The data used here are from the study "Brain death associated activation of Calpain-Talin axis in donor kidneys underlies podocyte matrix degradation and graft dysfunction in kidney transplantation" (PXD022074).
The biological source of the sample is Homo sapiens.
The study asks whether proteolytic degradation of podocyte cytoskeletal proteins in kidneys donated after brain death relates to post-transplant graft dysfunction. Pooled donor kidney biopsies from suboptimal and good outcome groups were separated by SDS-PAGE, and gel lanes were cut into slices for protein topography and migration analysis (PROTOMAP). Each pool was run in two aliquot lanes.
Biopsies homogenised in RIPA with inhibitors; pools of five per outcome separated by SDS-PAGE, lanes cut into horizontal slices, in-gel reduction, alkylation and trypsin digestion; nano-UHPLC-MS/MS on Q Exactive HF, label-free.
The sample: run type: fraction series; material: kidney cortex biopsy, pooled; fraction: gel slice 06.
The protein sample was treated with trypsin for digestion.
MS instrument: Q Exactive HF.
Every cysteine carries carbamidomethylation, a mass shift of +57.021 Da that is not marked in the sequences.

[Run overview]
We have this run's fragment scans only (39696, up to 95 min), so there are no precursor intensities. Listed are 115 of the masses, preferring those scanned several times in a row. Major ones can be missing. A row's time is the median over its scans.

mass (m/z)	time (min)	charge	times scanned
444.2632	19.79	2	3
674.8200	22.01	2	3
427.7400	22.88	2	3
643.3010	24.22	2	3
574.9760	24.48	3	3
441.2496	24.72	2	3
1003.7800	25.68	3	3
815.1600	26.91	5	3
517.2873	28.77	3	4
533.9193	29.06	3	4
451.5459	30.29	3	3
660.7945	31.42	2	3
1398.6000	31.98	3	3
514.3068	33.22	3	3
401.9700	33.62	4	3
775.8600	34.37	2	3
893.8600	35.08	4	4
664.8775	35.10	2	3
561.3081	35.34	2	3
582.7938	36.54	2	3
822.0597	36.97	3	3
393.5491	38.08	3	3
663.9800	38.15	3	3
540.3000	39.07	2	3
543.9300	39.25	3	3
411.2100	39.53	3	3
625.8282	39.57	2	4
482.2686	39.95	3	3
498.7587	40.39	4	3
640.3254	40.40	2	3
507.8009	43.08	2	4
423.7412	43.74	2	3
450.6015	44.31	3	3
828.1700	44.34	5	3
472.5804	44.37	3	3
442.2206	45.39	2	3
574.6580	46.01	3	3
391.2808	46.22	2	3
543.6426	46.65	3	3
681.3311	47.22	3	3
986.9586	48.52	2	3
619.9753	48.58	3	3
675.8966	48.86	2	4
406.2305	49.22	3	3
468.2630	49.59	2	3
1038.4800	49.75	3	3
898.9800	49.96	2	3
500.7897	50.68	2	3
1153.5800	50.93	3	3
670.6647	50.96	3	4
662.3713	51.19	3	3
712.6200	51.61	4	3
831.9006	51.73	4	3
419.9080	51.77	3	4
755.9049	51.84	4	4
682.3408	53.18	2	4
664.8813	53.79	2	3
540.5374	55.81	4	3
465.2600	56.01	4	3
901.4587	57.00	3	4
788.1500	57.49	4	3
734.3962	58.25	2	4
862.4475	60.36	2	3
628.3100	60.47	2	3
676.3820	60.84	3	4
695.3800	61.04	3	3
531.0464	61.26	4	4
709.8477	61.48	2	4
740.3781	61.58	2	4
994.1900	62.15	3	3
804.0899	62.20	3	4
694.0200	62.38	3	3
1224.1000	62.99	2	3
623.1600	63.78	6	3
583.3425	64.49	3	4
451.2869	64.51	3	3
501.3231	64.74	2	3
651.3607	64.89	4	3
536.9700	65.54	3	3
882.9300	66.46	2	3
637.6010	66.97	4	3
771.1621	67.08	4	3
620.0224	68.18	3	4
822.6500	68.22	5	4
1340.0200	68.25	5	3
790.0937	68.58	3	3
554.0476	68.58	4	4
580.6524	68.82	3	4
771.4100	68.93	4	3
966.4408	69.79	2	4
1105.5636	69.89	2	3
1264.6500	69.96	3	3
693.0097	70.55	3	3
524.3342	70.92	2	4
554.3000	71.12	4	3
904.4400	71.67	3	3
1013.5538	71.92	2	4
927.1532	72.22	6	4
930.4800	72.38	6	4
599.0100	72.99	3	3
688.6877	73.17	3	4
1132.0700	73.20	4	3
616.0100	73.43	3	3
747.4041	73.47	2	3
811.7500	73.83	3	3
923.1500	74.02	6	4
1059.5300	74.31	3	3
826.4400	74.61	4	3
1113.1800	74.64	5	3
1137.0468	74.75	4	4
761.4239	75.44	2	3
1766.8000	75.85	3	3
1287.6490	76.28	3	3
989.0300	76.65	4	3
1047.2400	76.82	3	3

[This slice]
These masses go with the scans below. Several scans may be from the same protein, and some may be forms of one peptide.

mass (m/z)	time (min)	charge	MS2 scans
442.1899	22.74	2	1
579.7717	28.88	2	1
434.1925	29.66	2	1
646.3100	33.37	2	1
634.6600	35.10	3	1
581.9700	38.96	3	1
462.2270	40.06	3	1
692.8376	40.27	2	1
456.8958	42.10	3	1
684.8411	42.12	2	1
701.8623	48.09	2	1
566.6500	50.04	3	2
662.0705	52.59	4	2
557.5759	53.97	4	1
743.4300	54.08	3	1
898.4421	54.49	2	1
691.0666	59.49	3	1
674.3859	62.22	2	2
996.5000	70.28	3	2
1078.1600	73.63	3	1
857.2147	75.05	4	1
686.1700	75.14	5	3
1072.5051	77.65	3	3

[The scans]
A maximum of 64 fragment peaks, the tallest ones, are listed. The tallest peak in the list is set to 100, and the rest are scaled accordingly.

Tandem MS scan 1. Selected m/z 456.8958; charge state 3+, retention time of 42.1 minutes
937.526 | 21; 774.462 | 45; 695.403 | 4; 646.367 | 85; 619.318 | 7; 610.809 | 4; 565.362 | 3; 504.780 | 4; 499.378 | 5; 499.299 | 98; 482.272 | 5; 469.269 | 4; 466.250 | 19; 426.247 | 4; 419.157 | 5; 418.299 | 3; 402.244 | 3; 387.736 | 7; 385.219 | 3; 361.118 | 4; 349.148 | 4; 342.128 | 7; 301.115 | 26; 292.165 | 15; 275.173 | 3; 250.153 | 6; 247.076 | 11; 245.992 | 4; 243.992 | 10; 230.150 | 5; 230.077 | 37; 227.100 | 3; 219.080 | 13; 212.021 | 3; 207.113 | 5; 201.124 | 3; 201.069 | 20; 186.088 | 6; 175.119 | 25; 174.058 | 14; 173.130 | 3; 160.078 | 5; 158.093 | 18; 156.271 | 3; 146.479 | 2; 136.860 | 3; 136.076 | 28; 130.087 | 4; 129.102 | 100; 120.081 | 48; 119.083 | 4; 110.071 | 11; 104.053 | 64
Call: MDNAYKFPNLR, probability 99%
From: Aldehyde oxidase (AOX1, Q06278)
Labelled peaks:
- 499.299: y4
- 646.367: y5
- 104.053: Imm-M
- 120.081: Imm-F
- 774.462: y6
- 230.077: int. DN
- 136.076: Imm-Y
- 301.115: int. DNA
- 175.119: y1
- 937.526: y7
- 158.093: y1-NH3
- 292.165: int. YK
- 219.080: a2
- 247.076: b2
- 387.736: y6++
- 619.318: y10++
- 250.153: y4++
- 186.088: int. NA
- 482.272: y4-NH3
- 469.269: y7++
- 504.780: y8++
- 349.148: int. NAY
- 361.118: b3
- 610.809: y10-NH3++
- 402.244: y3
- 385.219: y3-NH3

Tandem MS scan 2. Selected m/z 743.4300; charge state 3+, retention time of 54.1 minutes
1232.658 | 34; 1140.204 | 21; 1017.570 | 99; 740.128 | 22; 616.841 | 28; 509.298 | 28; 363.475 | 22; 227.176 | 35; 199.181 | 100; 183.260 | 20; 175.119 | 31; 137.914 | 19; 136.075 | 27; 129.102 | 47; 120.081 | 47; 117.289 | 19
Call: LILNEVSLLGSAPGGKVEFKR isolated at M+1, probability 40%; else LILN[Deamidated]EVSLLGSAPGGKVEFKR, probability 20%; else something else, probability 40%
From: Aldehyde oxidase (AOX1, Q06278), if the peptide is right
Labelled peaks for the leading candidate:
- 199.181: a2
- 120.081: Imm-F
- 227.176: b2
- 175.119: y1
- 616.841: y12++
- 509.298: y9++

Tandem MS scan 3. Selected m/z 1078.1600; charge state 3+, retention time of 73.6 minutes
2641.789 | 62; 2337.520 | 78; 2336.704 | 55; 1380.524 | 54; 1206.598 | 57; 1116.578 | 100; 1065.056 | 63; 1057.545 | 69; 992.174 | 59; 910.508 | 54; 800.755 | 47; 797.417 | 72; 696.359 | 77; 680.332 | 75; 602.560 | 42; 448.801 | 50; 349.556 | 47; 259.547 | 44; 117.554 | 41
Call: HATGEAIYCDDM[Oxidation]PLVDQELFLTFVTSSR isolated at M+1, probability 35%; else HATGEAIYCDDM[Oxidation]PLVDQ[Deamidated]ELFLTFVTSSR, probability 20%; else something else, probability 45%
From: Aldehyde oxidase (AOX1, Q06278), if the peptide is right
Labelled peaks for the leading candidate:
- 696.359: y6
- 680.332: b7
- 797.417: y7
- 1057.545: y18++
- 910.508: y8
- 1380.524: b12

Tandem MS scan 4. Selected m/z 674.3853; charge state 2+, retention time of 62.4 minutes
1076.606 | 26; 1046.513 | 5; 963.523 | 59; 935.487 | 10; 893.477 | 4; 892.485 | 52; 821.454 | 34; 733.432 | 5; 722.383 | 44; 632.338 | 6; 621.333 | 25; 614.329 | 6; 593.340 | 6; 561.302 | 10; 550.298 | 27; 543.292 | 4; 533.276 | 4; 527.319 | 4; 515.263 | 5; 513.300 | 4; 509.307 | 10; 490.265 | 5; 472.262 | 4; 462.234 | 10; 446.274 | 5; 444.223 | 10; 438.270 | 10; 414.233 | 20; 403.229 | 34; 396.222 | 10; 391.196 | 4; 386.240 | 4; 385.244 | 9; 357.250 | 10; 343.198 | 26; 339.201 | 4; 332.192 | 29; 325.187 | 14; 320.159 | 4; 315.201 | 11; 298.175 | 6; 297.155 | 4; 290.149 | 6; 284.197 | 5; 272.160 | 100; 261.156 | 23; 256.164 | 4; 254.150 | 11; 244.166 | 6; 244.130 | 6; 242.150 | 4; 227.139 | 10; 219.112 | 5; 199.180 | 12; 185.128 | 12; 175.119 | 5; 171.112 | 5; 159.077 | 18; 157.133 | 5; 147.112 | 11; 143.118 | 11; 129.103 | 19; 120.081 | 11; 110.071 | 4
Call: TGIIAAVTAFAANK, probability 99%
From: Aldehyde oxidase (AOX1, Q06278)
Labelled peaks:
- 272.160: b3
- 963.523: y10
- 892.485: y9
- 722.383: y7
- 821.454: y8
- 403.229: y4
- 332.192: y3
- 550.298: y5
- 1076.606: y11
- 343.198: int. AAVT
- 621.333: y6
- 261.156: y2
- 129.103: y1-H2O
- 159.077: b2
- 185.128: int. IA
- 254.150: b3-H2O
- 120.081: Imm-F
- 147.112: y1
- 143.118: int. GI-CO
- 438.270: b5-H2O
- 357.250: a4
- 509.307: b6-H2O
- 385.244: b4
- 244.130: y2-NH3
- 244.166: a3
- 290.149: int. AFA
- 219.112: int. AF
- 157.133: int. IA-CO
- 171.112: int. GI
- 284.197: int. GII
- 533.276: y5-NH3
- 527.319: b6
- 391.196: int. TAFA
- 242.150: int. AAV
- 320.159: int. TAF
- 256.164: int. IAA

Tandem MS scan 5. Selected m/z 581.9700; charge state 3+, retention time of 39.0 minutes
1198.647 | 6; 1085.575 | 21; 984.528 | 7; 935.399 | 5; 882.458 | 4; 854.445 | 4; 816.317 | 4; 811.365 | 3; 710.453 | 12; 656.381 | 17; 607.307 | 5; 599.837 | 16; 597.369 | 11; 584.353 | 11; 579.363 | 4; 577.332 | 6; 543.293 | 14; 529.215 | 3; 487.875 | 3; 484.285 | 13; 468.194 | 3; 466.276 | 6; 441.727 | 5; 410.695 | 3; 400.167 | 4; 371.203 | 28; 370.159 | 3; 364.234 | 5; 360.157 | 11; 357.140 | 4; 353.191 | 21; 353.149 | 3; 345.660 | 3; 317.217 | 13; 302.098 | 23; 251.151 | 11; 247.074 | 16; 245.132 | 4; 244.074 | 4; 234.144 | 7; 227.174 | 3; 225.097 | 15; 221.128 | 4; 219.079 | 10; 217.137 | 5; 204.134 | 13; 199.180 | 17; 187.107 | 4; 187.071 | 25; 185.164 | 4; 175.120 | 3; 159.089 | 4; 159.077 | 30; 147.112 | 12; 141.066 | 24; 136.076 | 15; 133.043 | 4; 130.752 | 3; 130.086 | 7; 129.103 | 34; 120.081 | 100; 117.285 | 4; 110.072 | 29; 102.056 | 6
Call: GEDMLITGGRHPYLGK, probability 90%
From: Aldehyde oxidase (AOX1, Q06278)
Labelled peaks:
- 129.103: y1-H2O
- 159.077: a2
- 110.072: Imm-H
- 187.071: b2
- 302.098: b3
- 1085.575: y10
- 656.381: y12++
- 599.837: y11++
- 136.076: Imm-Y
- 543.293: y10++
- 317.217: y3
- 204.134: y2
- 147.112: y1
- 360.157: int. DML
- 984.528: y9
- 130.086: y1-NH3
- 577.332: y5
- 102.056: Imm-E
- 187.107: y2-NH3

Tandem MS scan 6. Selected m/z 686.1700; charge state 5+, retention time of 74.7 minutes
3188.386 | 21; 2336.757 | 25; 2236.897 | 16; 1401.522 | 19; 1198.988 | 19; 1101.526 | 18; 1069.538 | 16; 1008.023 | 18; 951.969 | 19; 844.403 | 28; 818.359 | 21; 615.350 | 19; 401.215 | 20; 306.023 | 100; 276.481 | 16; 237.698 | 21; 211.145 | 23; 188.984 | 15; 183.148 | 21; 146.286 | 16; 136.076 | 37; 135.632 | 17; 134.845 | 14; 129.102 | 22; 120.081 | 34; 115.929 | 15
Call: VKIVYQDLEPLILTIEESIQHNSSFKPER isolated at M+1, probability 45%; else VKIVYQ[Deamidated]DLEPLILTIEESIQHNSSFKPER, probability 10%; else something else, probability 45%
From: Aldehyde oxidase (AOX1, Q06278), if the peptide is right
Labelled peaks for the leading candidate:
- 136.076: Imm-Y
- 120.081: Imm-F
- 844.403: y14++
- 211.145: b2-NH3
- 401.215: y3
- 1101.526: y9
- 1008.023: y17++

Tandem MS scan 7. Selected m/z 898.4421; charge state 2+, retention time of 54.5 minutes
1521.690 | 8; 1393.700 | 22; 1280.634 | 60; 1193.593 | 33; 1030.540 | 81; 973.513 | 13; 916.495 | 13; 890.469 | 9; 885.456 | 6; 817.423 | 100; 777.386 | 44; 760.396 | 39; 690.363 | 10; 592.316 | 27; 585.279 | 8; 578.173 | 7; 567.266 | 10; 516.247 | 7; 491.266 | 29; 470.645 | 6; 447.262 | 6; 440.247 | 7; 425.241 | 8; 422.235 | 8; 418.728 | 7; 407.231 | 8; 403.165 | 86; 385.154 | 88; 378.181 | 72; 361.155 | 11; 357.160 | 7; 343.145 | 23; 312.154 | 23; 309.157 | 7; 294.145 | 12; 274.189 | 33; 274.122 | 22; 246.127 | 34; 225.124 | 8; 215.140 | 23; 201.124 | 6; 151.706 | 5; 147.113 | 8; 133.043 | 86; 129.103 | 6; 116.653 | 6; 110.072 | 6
Call: ELCISYGGVGPATICAK, probability 99%
From: Aldehyde oxidase (AOX1, Q06278)
Labelled peaks:
- 817.423: y8
- 385.154: b3-H2O
- 403.165: b3
- 133.043: Imm-C(cam)
- 1030.540: y11
- 378.181: y3
- 1280.634: y13
- 777.386: y15++
- 760.396: y7
- 246.127: int. LC-CO
- 1193.593: y12
- 491.266: y4
- 592.316: y5
- 215.140: a2
- 274.122: int. LC
- 1393.700: y14
- 916.495: y9
- 973.513: y10
- 361.155: y3-NH3
- 585.279: b5-H2O
- 147.113: y1
- 225.124: b2-H2O
- 516.247: b4
- 129.103: y1-H2O
- 201.124: y2-NH3

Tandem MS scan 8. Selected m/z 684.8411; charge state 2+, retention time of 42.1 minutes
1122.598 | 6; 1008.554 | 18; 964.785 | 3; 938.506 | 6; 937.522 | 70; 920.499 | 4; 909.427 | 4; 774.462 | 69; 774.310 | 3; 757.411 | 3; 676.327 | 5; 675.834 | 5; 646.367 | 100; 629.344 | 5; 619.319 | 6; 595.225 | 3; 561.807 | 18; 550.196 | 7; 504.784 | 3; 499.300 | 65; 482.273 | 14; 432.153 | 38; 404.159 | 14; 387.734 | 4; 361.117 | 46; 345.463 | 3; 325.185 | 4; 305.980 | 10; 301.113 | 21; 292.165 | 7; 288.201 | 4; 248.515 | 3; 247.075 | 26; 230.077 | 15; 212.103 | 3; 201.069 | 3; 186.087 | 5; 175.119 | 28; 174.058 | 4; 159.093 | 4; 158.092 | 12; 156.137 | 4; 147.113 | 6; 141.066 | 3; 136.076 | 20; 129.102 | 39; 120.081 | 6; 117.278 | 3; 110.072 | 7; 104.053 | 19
The same neutral mass as scan 1, at another charge and at about the same time. Recurring here: scan 1's y1, y4, y5, y6, y6++, y7, y8++ and y10++.
Call: MDNAYKFPNLR, probability 99%
From: Aldehyde oxidase (AOX1, Q06278)
Labelled peaks:
- 646.367: y5
- 937.522: y7
- 774.462: y6
- 499.300: y4
- 361.117: b3
- 432.153: b4
- 175.119: y1
- 247.075: b2
- 301.113: int. DNA
- 136.076: Imm-Y
- 104.053: Imm-M
- 561.807: y9++
- 1008.554: y8
- 230.077: int. DN
- 404.159: a4
- 482.273: y4-NH3
- 158.092: y1-NH3
- 292.165: int. YK
- 120.081: Imm-F
- 619.319: y10++
- 1122.598: y9
- 675.834: prec-H2O++
- 186.087: int. NA
- 676.327: prec-NH3++
- 629.344: y5-NH3
- 325.185: int. PNL
- 288.201: y2
- 387.734: y6++
- 920.499: y7-NH3
- 504.784: y8++
- 212.103: int. PN

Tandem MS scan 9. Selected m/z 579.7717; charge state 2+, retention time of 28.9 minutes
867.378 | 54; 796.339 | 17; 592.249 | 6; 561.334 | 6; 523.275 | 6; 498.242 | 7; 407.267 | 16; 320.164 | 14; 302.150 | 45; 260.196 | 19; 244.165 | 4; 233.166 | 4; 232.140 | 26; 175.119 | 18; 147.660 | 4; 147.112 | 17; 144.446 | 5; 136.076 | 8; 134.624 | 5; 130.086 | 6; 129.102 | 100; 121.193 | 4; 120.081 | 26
Call: YKAGFMNDGR, probability 99%
From: Aldehyde oxidase (AOX1, Q06278)
Labelled peaks:
- 867.378: y8
- 120.081: Imm-F
- 232.140: y2
- 175.119: y1
- 796.339: y7
- 136.076: Imm-Y
- 498.242: y9++
- 592.249: y5

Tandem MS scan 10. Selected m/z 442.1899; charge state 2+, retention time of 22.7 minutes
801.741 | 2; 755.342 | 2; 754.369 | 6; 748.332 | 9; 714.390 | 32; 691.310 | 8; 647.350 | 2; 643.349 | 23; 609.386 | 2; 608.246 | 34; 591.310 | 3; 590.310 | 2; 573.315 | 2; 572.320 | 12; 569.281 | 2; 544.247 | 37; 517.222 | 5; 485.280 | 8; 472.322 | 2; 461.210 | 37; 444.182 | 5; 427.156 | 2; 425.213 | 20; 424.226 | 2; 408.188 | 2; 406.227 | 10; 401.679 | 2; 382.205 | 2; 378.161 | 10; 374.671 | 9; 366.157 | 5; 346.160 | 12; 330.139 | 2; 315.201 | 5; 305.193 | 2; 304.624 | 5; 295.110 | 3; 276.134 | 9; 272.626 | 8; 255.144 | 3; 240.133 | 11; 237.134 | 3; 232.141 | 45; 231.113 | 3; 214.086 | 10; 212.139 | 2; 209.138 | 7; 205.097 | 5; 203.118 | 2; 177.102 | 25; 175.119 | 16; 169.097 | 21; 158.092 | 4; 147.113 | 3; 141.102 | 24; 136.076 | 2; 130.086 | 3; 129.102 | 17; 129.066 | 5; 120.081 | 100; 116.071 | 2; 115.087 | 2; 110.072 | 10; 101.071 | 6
Call: AGFM[Oxidation]NDGR, probability 99%
From: Aldehyde oxidase (AOX1, Q06278)
Labelled peaks:
- 120.081: Imm-F
- 232.141: y2
- 544.247: y5-CH4SO
- 461.210: y4
- 608.246: y5
- 177.102: int. GF-CO
- 175.119: y1
- 346.160: y6-CH4SO++
- 378.161: y6++
- 276.134: b3
- 272.626: y5-CH4SO++
- 101.071: a2
- 129.066: b2
- 444.182: y4-NH3
- 304.624: y5++
- 205.097: int. GF
- 158.092: y1-NH3
- 295.110: int. FM[Oxidation]
- 330.139: y3-NH3

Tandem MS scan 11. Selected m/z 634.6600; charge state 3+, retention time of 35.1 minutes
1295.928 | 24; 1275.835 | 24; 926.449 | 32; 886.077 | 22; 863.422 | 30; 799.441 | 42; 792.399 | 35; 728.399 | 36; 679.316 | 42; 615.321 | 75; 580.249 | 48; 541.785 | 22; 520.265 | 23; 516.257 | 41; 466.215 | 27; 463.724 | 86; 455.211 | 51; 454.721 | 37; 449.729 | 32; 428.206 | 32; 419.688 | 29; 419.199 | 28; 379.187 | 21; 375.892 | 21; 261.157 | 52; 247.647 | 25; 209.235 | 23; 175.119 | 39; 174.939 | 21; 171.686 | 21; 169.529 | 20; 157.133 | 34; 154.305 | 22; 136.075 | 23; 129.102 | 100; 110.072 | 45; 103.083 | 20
Call: QAQRQENALAIVNSGM[Oxidation]R, probability 99%
From: Aldehyde oxidase (AOX1, Q06278)
Labelled peaks:
- 463.724: b8++
- 615.321: y6-CH4SO
- 455.211: b8-NH3++
- 580.249: y5
- 799.441: y8-CH4SO
- 679.316: y6
- 175.119: y1
- 454.721: b8-H2O++
- 728.399: y7-CH4SO
- 792.399: y7
- 926.449: b8
- 428.206: b7++
- 419.688: b7-NH3++
- 419.199: b7-H2O++
- 520.265: b9++

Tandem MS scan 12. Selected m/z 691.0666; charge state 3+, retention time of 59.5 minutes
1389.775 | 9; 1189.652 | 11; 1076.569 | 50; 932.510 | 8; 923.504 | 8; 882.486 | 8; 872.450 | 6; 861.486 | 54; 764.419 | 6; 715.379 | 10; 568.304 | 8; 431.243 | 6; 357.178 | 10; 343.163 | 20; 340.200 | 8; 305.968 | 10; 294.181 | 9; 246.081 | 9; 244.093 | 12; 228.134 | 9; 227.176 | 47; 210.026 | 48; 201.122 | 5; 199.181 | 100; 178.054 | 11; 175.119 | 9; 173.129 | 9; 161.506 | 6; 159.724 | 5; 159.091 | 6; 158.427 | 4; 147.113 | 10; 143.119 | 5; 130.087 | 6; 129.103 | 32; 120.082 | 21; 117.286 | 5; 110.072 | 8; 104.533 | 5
Call: LILNEVSLLGSAPGGKVEFK, probability 90%
From: Aldehyde oxidase (AOX1, Q06278)
Labelled peaks:
- 199.181: a2
- 861.486: y8
- 1076.569: y11
- 227.176: b2
- 129.103: y1-H2O
- 120.082: Imm-F
- 343.163: int. NEV
- 244.093: int. NE
- 1189.652: y12
- 147.113: y1
- 357.178: int. LNE
- 1389.775: y14
- 228.134: int. LN
- 173.129: int. SL-CO
- 294.181: y2
- 568.304: int. PGGKVE
- 932.510: y9
- 340.200: int. PGGK
- 130.087: y1-NH3
- 764.419: y7
- 431.243: y8++
- 201.122: int. SL

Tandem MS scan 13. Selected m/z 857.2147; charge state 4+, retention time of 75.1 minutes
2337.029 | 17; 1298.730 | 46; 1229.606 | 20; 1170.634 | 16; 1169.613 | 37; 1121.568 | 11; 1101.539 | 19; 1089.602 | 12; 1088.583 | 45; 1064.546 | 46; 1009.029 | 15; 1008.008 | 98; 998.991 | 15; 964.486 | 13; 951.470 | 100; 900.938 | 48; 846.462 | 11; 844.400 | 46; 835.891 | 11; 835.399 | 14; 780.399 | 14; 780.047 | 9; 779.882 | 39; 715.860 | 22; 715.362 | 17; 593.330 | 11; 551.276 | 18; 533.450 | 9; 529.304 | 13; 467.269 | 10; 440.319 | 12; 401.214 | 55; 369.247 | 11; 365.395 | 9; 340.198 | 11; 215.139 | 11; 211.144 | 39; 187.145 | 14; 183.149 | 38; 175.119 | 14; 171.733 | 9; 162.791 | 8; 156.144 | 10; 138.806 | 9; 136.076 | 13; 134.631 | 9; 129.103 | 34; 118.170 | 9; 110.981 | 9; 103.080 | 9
Call: VKIVYQDLEPLILTIEESIQHNSSFKPER, probability 99%
From: Aldehyde oxidase (AOX1, Q06278)
Labelled peaks:
- 951.470: y16++
- 1008.008: y17++
- 401.214: y3
- 900.938: y15++
- 1298.730: b11
- 1064.546: y18++
- 844.400: y14++
- 1088.583: b9
- 779.882: y13++
- 211.144: b2-NH3
- 1169.613: y20++
- 715.860: y12++ M+1
- 1229.606: y10
- 1101.539: y9
- 551.276: y9++
- 715.362: y12++
- 998.991: y17-H2O++
- 175.119: y1
- 187.145: int. LT-CO
- 835.399: y14-H2O++
- 529.304: y4
- 964.486: y8
- 136.076: Imm-Y
- 440.319: b4
- 846.462: b7
- 215.139: int. LT
- 835.891: y14-NH3++
- 593.330: b10++

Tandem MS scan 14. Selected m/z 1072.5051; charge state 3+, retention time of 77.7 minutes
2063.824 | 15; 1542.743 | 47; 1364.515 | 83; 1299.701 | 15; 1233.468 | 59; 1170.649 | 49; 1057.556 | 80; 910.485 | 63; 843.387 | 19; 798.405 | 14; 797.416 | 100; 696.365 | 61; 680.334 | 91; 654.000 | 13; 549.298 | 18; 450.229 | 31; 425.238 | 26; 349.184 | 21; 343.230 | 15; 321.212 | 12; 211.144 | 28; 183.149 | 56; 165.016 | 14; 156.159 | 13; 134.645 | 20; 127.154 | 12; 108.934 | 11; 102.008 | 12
Call: HATGEAIYCDDMPLVDQELFLTFVTSSR, probability 90%
From: Aldehyde oxidase (AOX1, Q06278)
Labelled peaks:
- 797.416: y7
- 680.334: b7
- 1364.515: b12
- 1057.556: y9
- 910.485: y8
- 696.365: y6
- 1233.468: b11
- 183.149: int. PL-CO
- 1170.649: y10
- 450.229: y4
- 211.144: int. PL
- 425.238: int. PLVD
- 349.184: y3
- 843.387: b8
- 549.298: y5
- 1299.701: y11

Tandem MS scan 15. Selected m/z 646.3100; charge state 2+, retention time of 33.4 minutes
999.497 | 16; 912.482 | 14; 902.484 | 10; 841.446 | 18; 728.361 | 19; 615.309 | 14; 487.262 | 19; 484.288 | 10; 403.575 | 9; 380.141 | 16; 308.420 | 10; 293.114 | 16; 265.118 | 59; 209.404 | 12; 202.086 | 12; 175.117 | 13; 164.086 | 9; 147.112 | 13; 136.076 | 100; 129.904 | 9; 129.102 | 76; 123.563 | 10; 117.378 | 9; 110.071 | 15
Call: YESALEDLHSK, probability 99%
From: Aldehyde oxidase (AOX1, Q06278)
Labelled peaks:
- 136.076: Imm-Y
- 129.102: y1-H2O
- 265.118: a2
- 728.361: y6
- 841.446: y7
- 380.141: b3
- 293.114: b2
- 999.497: y9
- 110.071: Imm-H
- 912.482: y8
- 147.112: y1
- 484.288: y4

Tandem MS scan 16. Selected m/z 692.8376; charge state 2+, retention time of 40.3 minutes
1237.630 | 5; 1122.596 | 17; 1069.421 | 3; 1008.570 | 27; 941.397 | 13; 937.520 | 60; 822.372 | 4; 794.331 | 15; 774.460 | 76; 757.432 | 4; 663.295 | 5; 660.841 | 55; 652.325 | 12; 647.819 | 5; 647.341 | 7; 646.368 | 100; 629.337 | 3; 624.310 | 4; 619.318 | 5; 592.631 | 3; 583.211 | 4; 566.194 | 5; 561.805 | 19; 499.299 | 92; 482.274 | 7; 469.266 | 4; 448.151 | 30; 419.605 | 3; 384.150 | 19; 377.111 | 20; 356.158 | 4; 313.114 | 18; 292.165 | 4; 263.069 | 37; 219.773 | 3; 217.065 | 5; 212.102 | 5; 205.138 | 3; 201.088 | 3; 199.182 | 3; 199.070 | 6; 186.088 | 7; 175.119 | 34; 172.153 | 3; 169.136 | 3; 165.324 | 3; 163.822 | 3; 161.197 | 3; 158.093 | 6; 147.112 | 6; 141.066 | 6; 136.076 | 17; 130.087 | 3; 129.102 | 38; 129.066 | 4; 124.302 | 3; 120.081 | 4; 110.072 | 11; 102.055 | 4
Against scan 8, the neutral mass is about 15.99 Da heavier. Recurring here: that scan's y4, y5, y6, y7, y8, y9, y9++ and y10++. Moved by the same mass: scan 8's b2 to 263.069, b3 to 377.111, b4 to 448.151.
Call: M[Oxidation]DNAYKFPNLR, probability 99%
From: Aldehyde oxidase (AOX1, Q06278)
Labelled peaks:
- 646.368: y5
- 499.299: y4
- 774.460: y6
- 937.520: y7
- 660.841: prec-CH4SO++
- 263.069: b2
- 175.119: y1
- 448.151: b4
- 1008.570: y8
- 377.111: b3
- 384.150: b4-CH4SO
- 561.805: y9++
- 313.114: b3-CH4SO
- 1122.596: y9
- 136.076: Imm-Y
- 482.274: y4-NH3
- 186.088: int. NA
- 199.070: b2-CH4SO
- 158.093: y1-NH3
- 212.102: int. PN
- 619.318: y10++
- 1237.630: y10
- 822.372: b7-CH4SO
- 469.266: y7++
- 120.081: Imm-F
- 292.165: int. YK
- 757.432: y6-NH3
- 629.337: y5-NH3

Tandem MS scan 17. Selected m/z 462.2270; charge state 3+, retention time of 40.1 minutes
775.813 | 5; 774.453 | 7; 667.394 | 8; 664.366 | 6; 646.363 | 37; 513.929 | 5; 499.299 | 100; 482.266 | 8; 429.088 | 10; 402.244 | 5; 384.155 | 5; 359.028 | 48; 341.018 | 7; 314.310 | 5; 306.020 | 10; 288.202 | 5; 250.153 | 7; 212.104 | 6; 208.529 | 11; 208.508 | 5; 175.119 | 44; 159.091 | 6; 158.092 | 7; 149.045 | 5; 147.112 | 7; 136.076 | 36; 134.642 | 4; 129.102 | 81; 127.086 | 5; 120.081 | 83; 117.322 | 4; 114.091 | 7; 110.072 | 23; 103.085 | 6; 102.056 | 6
Same neutral mass as scan 16, at another charge and at about the same time. The peaks in common include that scan's y1, y4, y5 and y6.
Call: M[Oxidation]DNAYKFPNLR, probability 99%
From: Aldehyde oxidase (AOX1, Q06278)
Labelled peaks:
- 499.299: y4
- 120.081: Imm-F
- 175.119: y1
- 646.363: y5
- 136.076: Imm-Y
- 482.266: y4-NH3
- 158.092: y1-NH3
- 250.153: y4++
- 774.453: y6
- 212.104: int. PN
- 402.244: y3
- 288.202: y2

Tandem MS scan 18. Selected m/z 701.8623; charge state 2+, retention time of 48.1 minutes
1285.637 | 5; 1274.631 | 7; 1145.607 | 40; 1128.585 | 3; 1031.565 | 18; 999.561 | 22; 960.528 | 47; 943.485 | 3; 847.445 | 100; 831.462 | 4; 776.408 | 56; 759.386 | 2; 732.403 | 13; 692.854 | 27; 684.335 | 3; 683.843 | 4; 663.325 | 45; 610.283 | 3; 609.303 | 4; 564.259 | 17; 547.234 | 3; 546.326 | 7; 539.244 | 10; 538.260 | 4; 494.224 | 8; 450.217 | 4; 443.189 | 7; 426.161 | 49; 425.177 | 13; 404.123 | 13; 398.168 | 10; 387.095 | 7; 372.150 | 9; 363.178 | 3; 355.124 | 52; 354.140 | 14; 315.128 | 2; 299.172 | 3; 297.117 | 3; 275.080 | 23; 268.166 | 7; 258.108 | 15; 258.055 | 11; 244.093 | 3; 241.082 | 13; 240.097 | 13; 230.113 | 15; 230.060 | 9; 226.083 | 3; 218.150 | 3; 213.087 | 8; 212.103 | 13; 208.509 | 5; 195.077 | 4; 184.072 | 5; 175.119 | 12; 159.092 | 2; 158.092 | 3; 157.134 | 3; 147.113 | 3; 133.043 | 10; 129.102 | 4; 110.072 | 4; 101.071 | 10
Call: QENALAIVNSGMR, probability 99%
From: Aldehyde oxidase (AOX1, Q06278)
Labelled peaks:
- 847.445: y8
- 776.408: y7
- 355.124: b3-NH3
- 426.161: b4-NH3
- 960.528: y9
- 663.325: y6
- 1145.607: y11
- 692.854: prec-H2O++
- 1031.565: y10
- 564.259: y5
- 258.108: b2
- 230.113: a2
- 354.140: b3-H2O
- 240.097: b2-H2O
- 241.082: b2-NH3
- 425.177: b4-H2O
- 175.119: y1
- 101.071: a1
- 539.244: b5-NH3
- 372.150: b3
- 443.189: b4
- 609.303: b6-H2O
- 538.260: b5-H2O
- 450.217: y4
- 158.092: y1-NH3
- 547.234: y5-NH3
- 1128.585: y11-NH3
- 299.172: int. NAL
- 244.093: int. EN
- 363.178: y3
- 610.283: b6-NH3
- 226.083: int. EN-H2O
- 297.117: int. ENA-H2O
- 315.128: int. ENA
- 759.386: y7-NH3
Looks chimeric with: CNEPAVWSQLAK (2+), giving y1 147.113, y2 218.150, b2 275.080, b3 404.123, y5 546.326, y6 732.403, y9 999.561

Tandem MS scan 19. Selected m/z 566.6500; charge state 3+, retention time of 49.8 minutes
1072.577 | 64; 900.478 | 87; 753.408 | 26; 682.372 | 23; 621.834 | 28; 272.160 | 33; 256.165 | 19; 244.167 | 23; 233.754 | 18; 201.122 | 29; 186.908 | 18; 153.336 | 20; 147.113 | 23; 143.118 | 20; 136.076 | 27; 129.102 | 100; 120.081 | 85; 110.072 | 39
Relative to scan 4, this peptide measures about 350.17 Da heavier. Recurring here: that scan's b3. Moved by the same mass: scan 4's y3 to 682.372 (y6 here), y4 to 753.408 (y7 here), y5 to 900.478 (y8 here).
Call: TGIIAAVTAFAANKHGR, probability 90%
From: Aldehyde oxidase (AOX1, Q06278)
Labelled peaks:
- 900.478: y8
- 120.081: Imm-F
- 110.072: Imm-H
- 272.160: b3
- 201.122: int. VT
- 621.834: y12++
- 753.408: y7
- 244.167: a3
- 682.372: y6
- 256.165: int. IAA

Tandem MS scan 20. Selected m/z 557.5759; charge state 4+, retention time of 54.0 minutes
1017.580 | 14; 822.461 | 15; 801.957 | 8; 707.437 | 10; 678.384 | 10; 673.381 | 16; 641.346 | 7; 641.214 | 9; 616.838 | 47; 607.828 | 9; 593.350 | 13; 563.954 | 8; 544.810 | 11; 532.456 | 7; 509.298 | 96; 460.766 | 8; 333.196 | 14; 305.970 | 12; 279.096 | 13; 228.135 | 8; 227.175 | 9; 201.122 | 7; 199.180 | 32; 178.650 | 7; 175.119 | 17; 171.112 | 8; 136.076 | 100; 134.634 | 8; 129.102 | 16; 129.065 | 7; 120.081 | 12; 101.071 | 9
Relative to scan 12, this peptide measures about 156.10 Da heavier. The peaks in common include that scan's b2. Shifted by that mass, divided by the ion's charge: scan 12's y8 to 1017.580 (y9 here), y8++ to 509.298 (y9++ here).
Call: LILNEVSLLGSAPGGKVEFKR, probability 90%
From: Aldehyde oxidase (AOX1, Q06278)
Labelled peaks:
- 509.298: y9++
- 616.838: y12++
- 199.180: a2
- 175.119: y1
- 673.381: y13++
- 1017.580: y9
- 120.081: Imm-F
- 544.810: y10++
- 678.384: y5
- 607.828: y12-H2O++
- 227.175: b2
- 460.766: y8++
- 228.135: int. LN
- 171.112: int. LG
- 201.122: int. SL

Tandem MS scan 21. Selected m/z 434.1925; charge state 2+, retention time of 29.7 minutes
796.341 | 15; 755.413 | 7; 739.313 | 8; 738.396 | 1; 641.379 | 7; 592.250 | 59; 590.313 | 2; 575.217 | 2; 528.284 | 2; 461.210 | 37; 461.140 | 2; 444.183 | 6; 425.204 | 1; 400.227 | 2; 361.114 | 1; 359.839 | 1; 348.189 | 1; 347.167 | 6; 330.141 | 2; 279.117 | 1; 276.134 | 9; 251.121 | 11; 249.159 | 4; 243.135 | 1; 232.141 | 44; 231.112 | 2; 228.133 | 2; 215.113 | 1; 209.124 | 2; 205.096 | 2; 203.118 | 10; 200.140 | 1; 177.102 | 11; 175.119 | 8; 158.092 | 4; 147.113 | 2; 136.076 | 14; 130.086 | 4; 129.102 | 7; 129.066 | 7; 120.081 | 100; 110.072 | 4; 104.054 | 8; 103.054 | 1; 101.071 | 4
Compared with scan 10, this peptide measures about 15.99 Da lighter. Recurring here: scan 10's b2, b3, y1, y2 and y4. Moved by the same mass: that scan's y5 to 592.250.
Call: AGFMNDGR, probability 99%
From: Aldehyde oxidase (AOX1, Q06278)
Labelled peaks:
- 120.081: Imm-F
- 592.250: y5
- 232.141: y2
- 461.210: y4
- 796.341: y7
- 177.102: int. GF-CO
- 251.121: int. FM-CO
- 276.134: b3
- 175.119: y1
- 739.313: y6
- 104.054: Imm-M
- 129.066: b2
- 444.183: y4-NH3
- 347.167: y3
- 158.092: y1-NH3
- 101.071: a2
- 205.096: int. GF
- 330.141: y3-NH3
- 279.117: int. FM
- 215.113: y2-NH3

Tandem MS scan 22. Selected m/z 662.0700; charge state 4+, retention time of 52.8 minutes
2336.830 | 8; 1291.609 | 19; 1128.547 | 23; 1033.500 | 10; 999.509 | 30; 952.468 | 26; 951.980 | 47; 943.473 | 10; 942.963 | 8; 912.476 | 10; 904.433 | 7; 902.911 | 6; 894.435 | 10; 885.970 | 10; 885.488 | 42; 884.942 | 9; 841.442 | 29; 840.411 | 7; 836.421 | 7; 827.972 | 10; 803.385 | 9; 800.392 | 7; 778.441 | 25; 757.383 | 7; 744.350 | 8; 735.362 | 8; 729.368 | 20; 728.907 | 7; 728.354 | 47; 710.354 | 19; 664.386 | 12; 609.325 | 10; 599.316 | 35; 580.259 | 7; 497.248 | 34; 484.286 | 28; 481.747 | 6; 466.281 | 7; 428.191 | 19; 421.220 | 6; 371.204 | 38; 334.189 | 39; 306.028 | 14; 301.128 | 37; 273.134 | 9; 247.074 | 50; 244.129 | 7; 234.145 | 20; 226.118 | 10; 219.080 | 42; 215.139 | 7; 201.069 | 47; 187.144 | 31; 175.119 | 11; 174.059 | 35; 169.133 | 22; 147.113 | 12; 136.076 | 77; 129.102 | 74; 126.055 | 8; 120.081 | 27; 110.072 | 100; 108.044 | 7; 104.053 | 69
Against scan 15, this peptide measures about 1353.65 Da heavier. The peaks in common include that scan's y1, y4, y6, y7, y8 and y9.
Call: MDPVHYPSLADKYESALEDLHSK, probability 99%
From: Aldehyde oxidase (AOX1, Q06278)
Labelled peaks:
- 110.072: Imm-H
- 136.076: Imm-Y
- 129.102: y1-H2O
- 104.053: Imm-M
- 247.074: b2
- 728.354: y6
- 951.980: y17++
- 219.080: a2
- 334.189: int. PVH
- 371.204: y3
- 301.128: int. HY
- 599.316: y5
- 497.248: int. PVHY
- 999.509: y9
- 841.442: y7
- 484.286: y4
- 1128.547: y10
- 234.145: y2
- 710.354: y12++
- 1291.609: y11
- 147.113: y1
- 894.435: y16-H2O++
- 912.476: y8
- 1033.500: y18++
- 943.473: y17-NH3++
- 273.134: int. HY-CO
- 803.385: y14++
- 942.963: y17-H2O++
- 466.281: y4-H2O
- 580.259: b5
- 800.392: y21+++
- 244.129: int. DK
- 421.220: y7++
- 902.911: b16++

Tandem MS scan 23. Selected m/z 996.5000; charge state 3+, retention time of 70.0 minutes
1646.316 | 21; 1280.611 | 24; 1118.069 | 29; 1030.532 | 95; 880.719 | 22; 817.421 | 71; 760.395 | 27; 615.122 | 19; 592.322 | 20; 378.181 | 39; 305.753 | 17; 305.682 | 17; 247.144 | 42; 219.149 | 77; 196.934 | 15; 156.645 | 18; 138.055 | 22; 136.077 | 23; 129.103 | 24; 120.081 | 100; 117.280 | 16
Call: VFFGEGDGIIRELCISYGGVGPATICAK isolated at M+1, probability 90%
From: Aldehyde oxidase (AOX1, Q06278)
Labelled peaks:
- 120.081: Imm-F
- 1030.532: y11
- 219.149: a2
- 817.421: y8
- 247.144: b2
- 378.181: y3
- 1118.069: y21++
- 760.395: y7
- 129.103: y1-H2O
- 1280.611: y13
- 136.077: Imm-Y
- 592.322: y5

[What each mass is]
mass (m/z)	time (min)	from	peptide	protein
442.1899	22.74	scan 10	AGFM[Oxidation]NDGR	AOX1
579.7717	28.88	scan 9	YKAGFMNDGR	AOX1
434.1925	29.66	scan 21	AGFMNDGR	AOX1
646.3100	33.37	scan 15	YESALEDLHSK	AOX1
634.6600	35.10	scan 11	QAQRQENALAIVNSGM[Oxidation]R	AOX1
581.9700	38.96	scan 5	GEDMLITGGRHPYLGK	AOX1
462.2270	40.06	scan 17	M[Oxidation]DNAYKFPNLR	AOX1
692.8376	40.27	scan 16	M[Oxidation]DNAYKFPNLR	AOX1
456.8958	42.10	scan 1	MDNAYKFPNLR	AOX1
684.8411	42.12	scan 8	MDNAYKFPNLR	AOX1
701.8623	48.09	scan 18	QENALAIVNSGMR	AOX1
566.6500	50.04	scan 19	TGIIAAVTAFAANKHGR	AOX1
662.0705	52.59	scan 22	MDPVHYPSLADKYESALEDLHSK	AOX1
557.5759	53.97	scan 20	LILNEVSLLGSAPGGKVEFKR	AOX1
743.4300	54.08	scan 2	LILNEVSLLGSAPGGKVEFKR isolated at M+1 (only a guess)	AOX1, if the peptide is right
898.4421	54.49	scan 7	ELCISYGGVGPATICAK	AOX1
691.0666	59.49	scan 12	LILNEVSLLGSAPGGKVEFK	AOX1
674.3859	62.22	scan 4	TGIIAAVTAFAANK	AOX1
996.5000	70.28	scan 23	VFFGEGDGIIRELCISYGGVGPATICAK isolated at M+1	AOX1
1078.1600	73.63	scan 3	HATGEAIYCDDM[Oxidation]PLVDQELFLTFVTSSR isolated at M+1 (only a guess)	AOX1, if the peptide is right
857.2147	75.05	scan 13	VKIVYQDLEPLILTIEESIQHNSSFKPER	AOX1
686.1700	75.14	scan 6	VKIVYQDLEPLILTIEESIQHNSSFKPER isolated at M+1 (only a guess)	AOX1, if the peptide is right
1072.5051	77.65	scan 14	HATGEAIYCDDMPLVDQELFLTFVTSSR	AOX1

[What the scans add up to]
- Scans 1, 4, 5, 7, 8, 9, 10, 11, 12, 13, 14, 15, 16, 17, 18, 19, 20, 21, 22 and 23: 16 peptides of Aldehyde oxidase (AOX1, Q06278). These scans cover residues 430-474, 496-516, 537-559, 592-619, 693-721, 814-830, 839-864 and 894-904 of its 1338 residues. Scans 2, 3 and 6 may belong here too.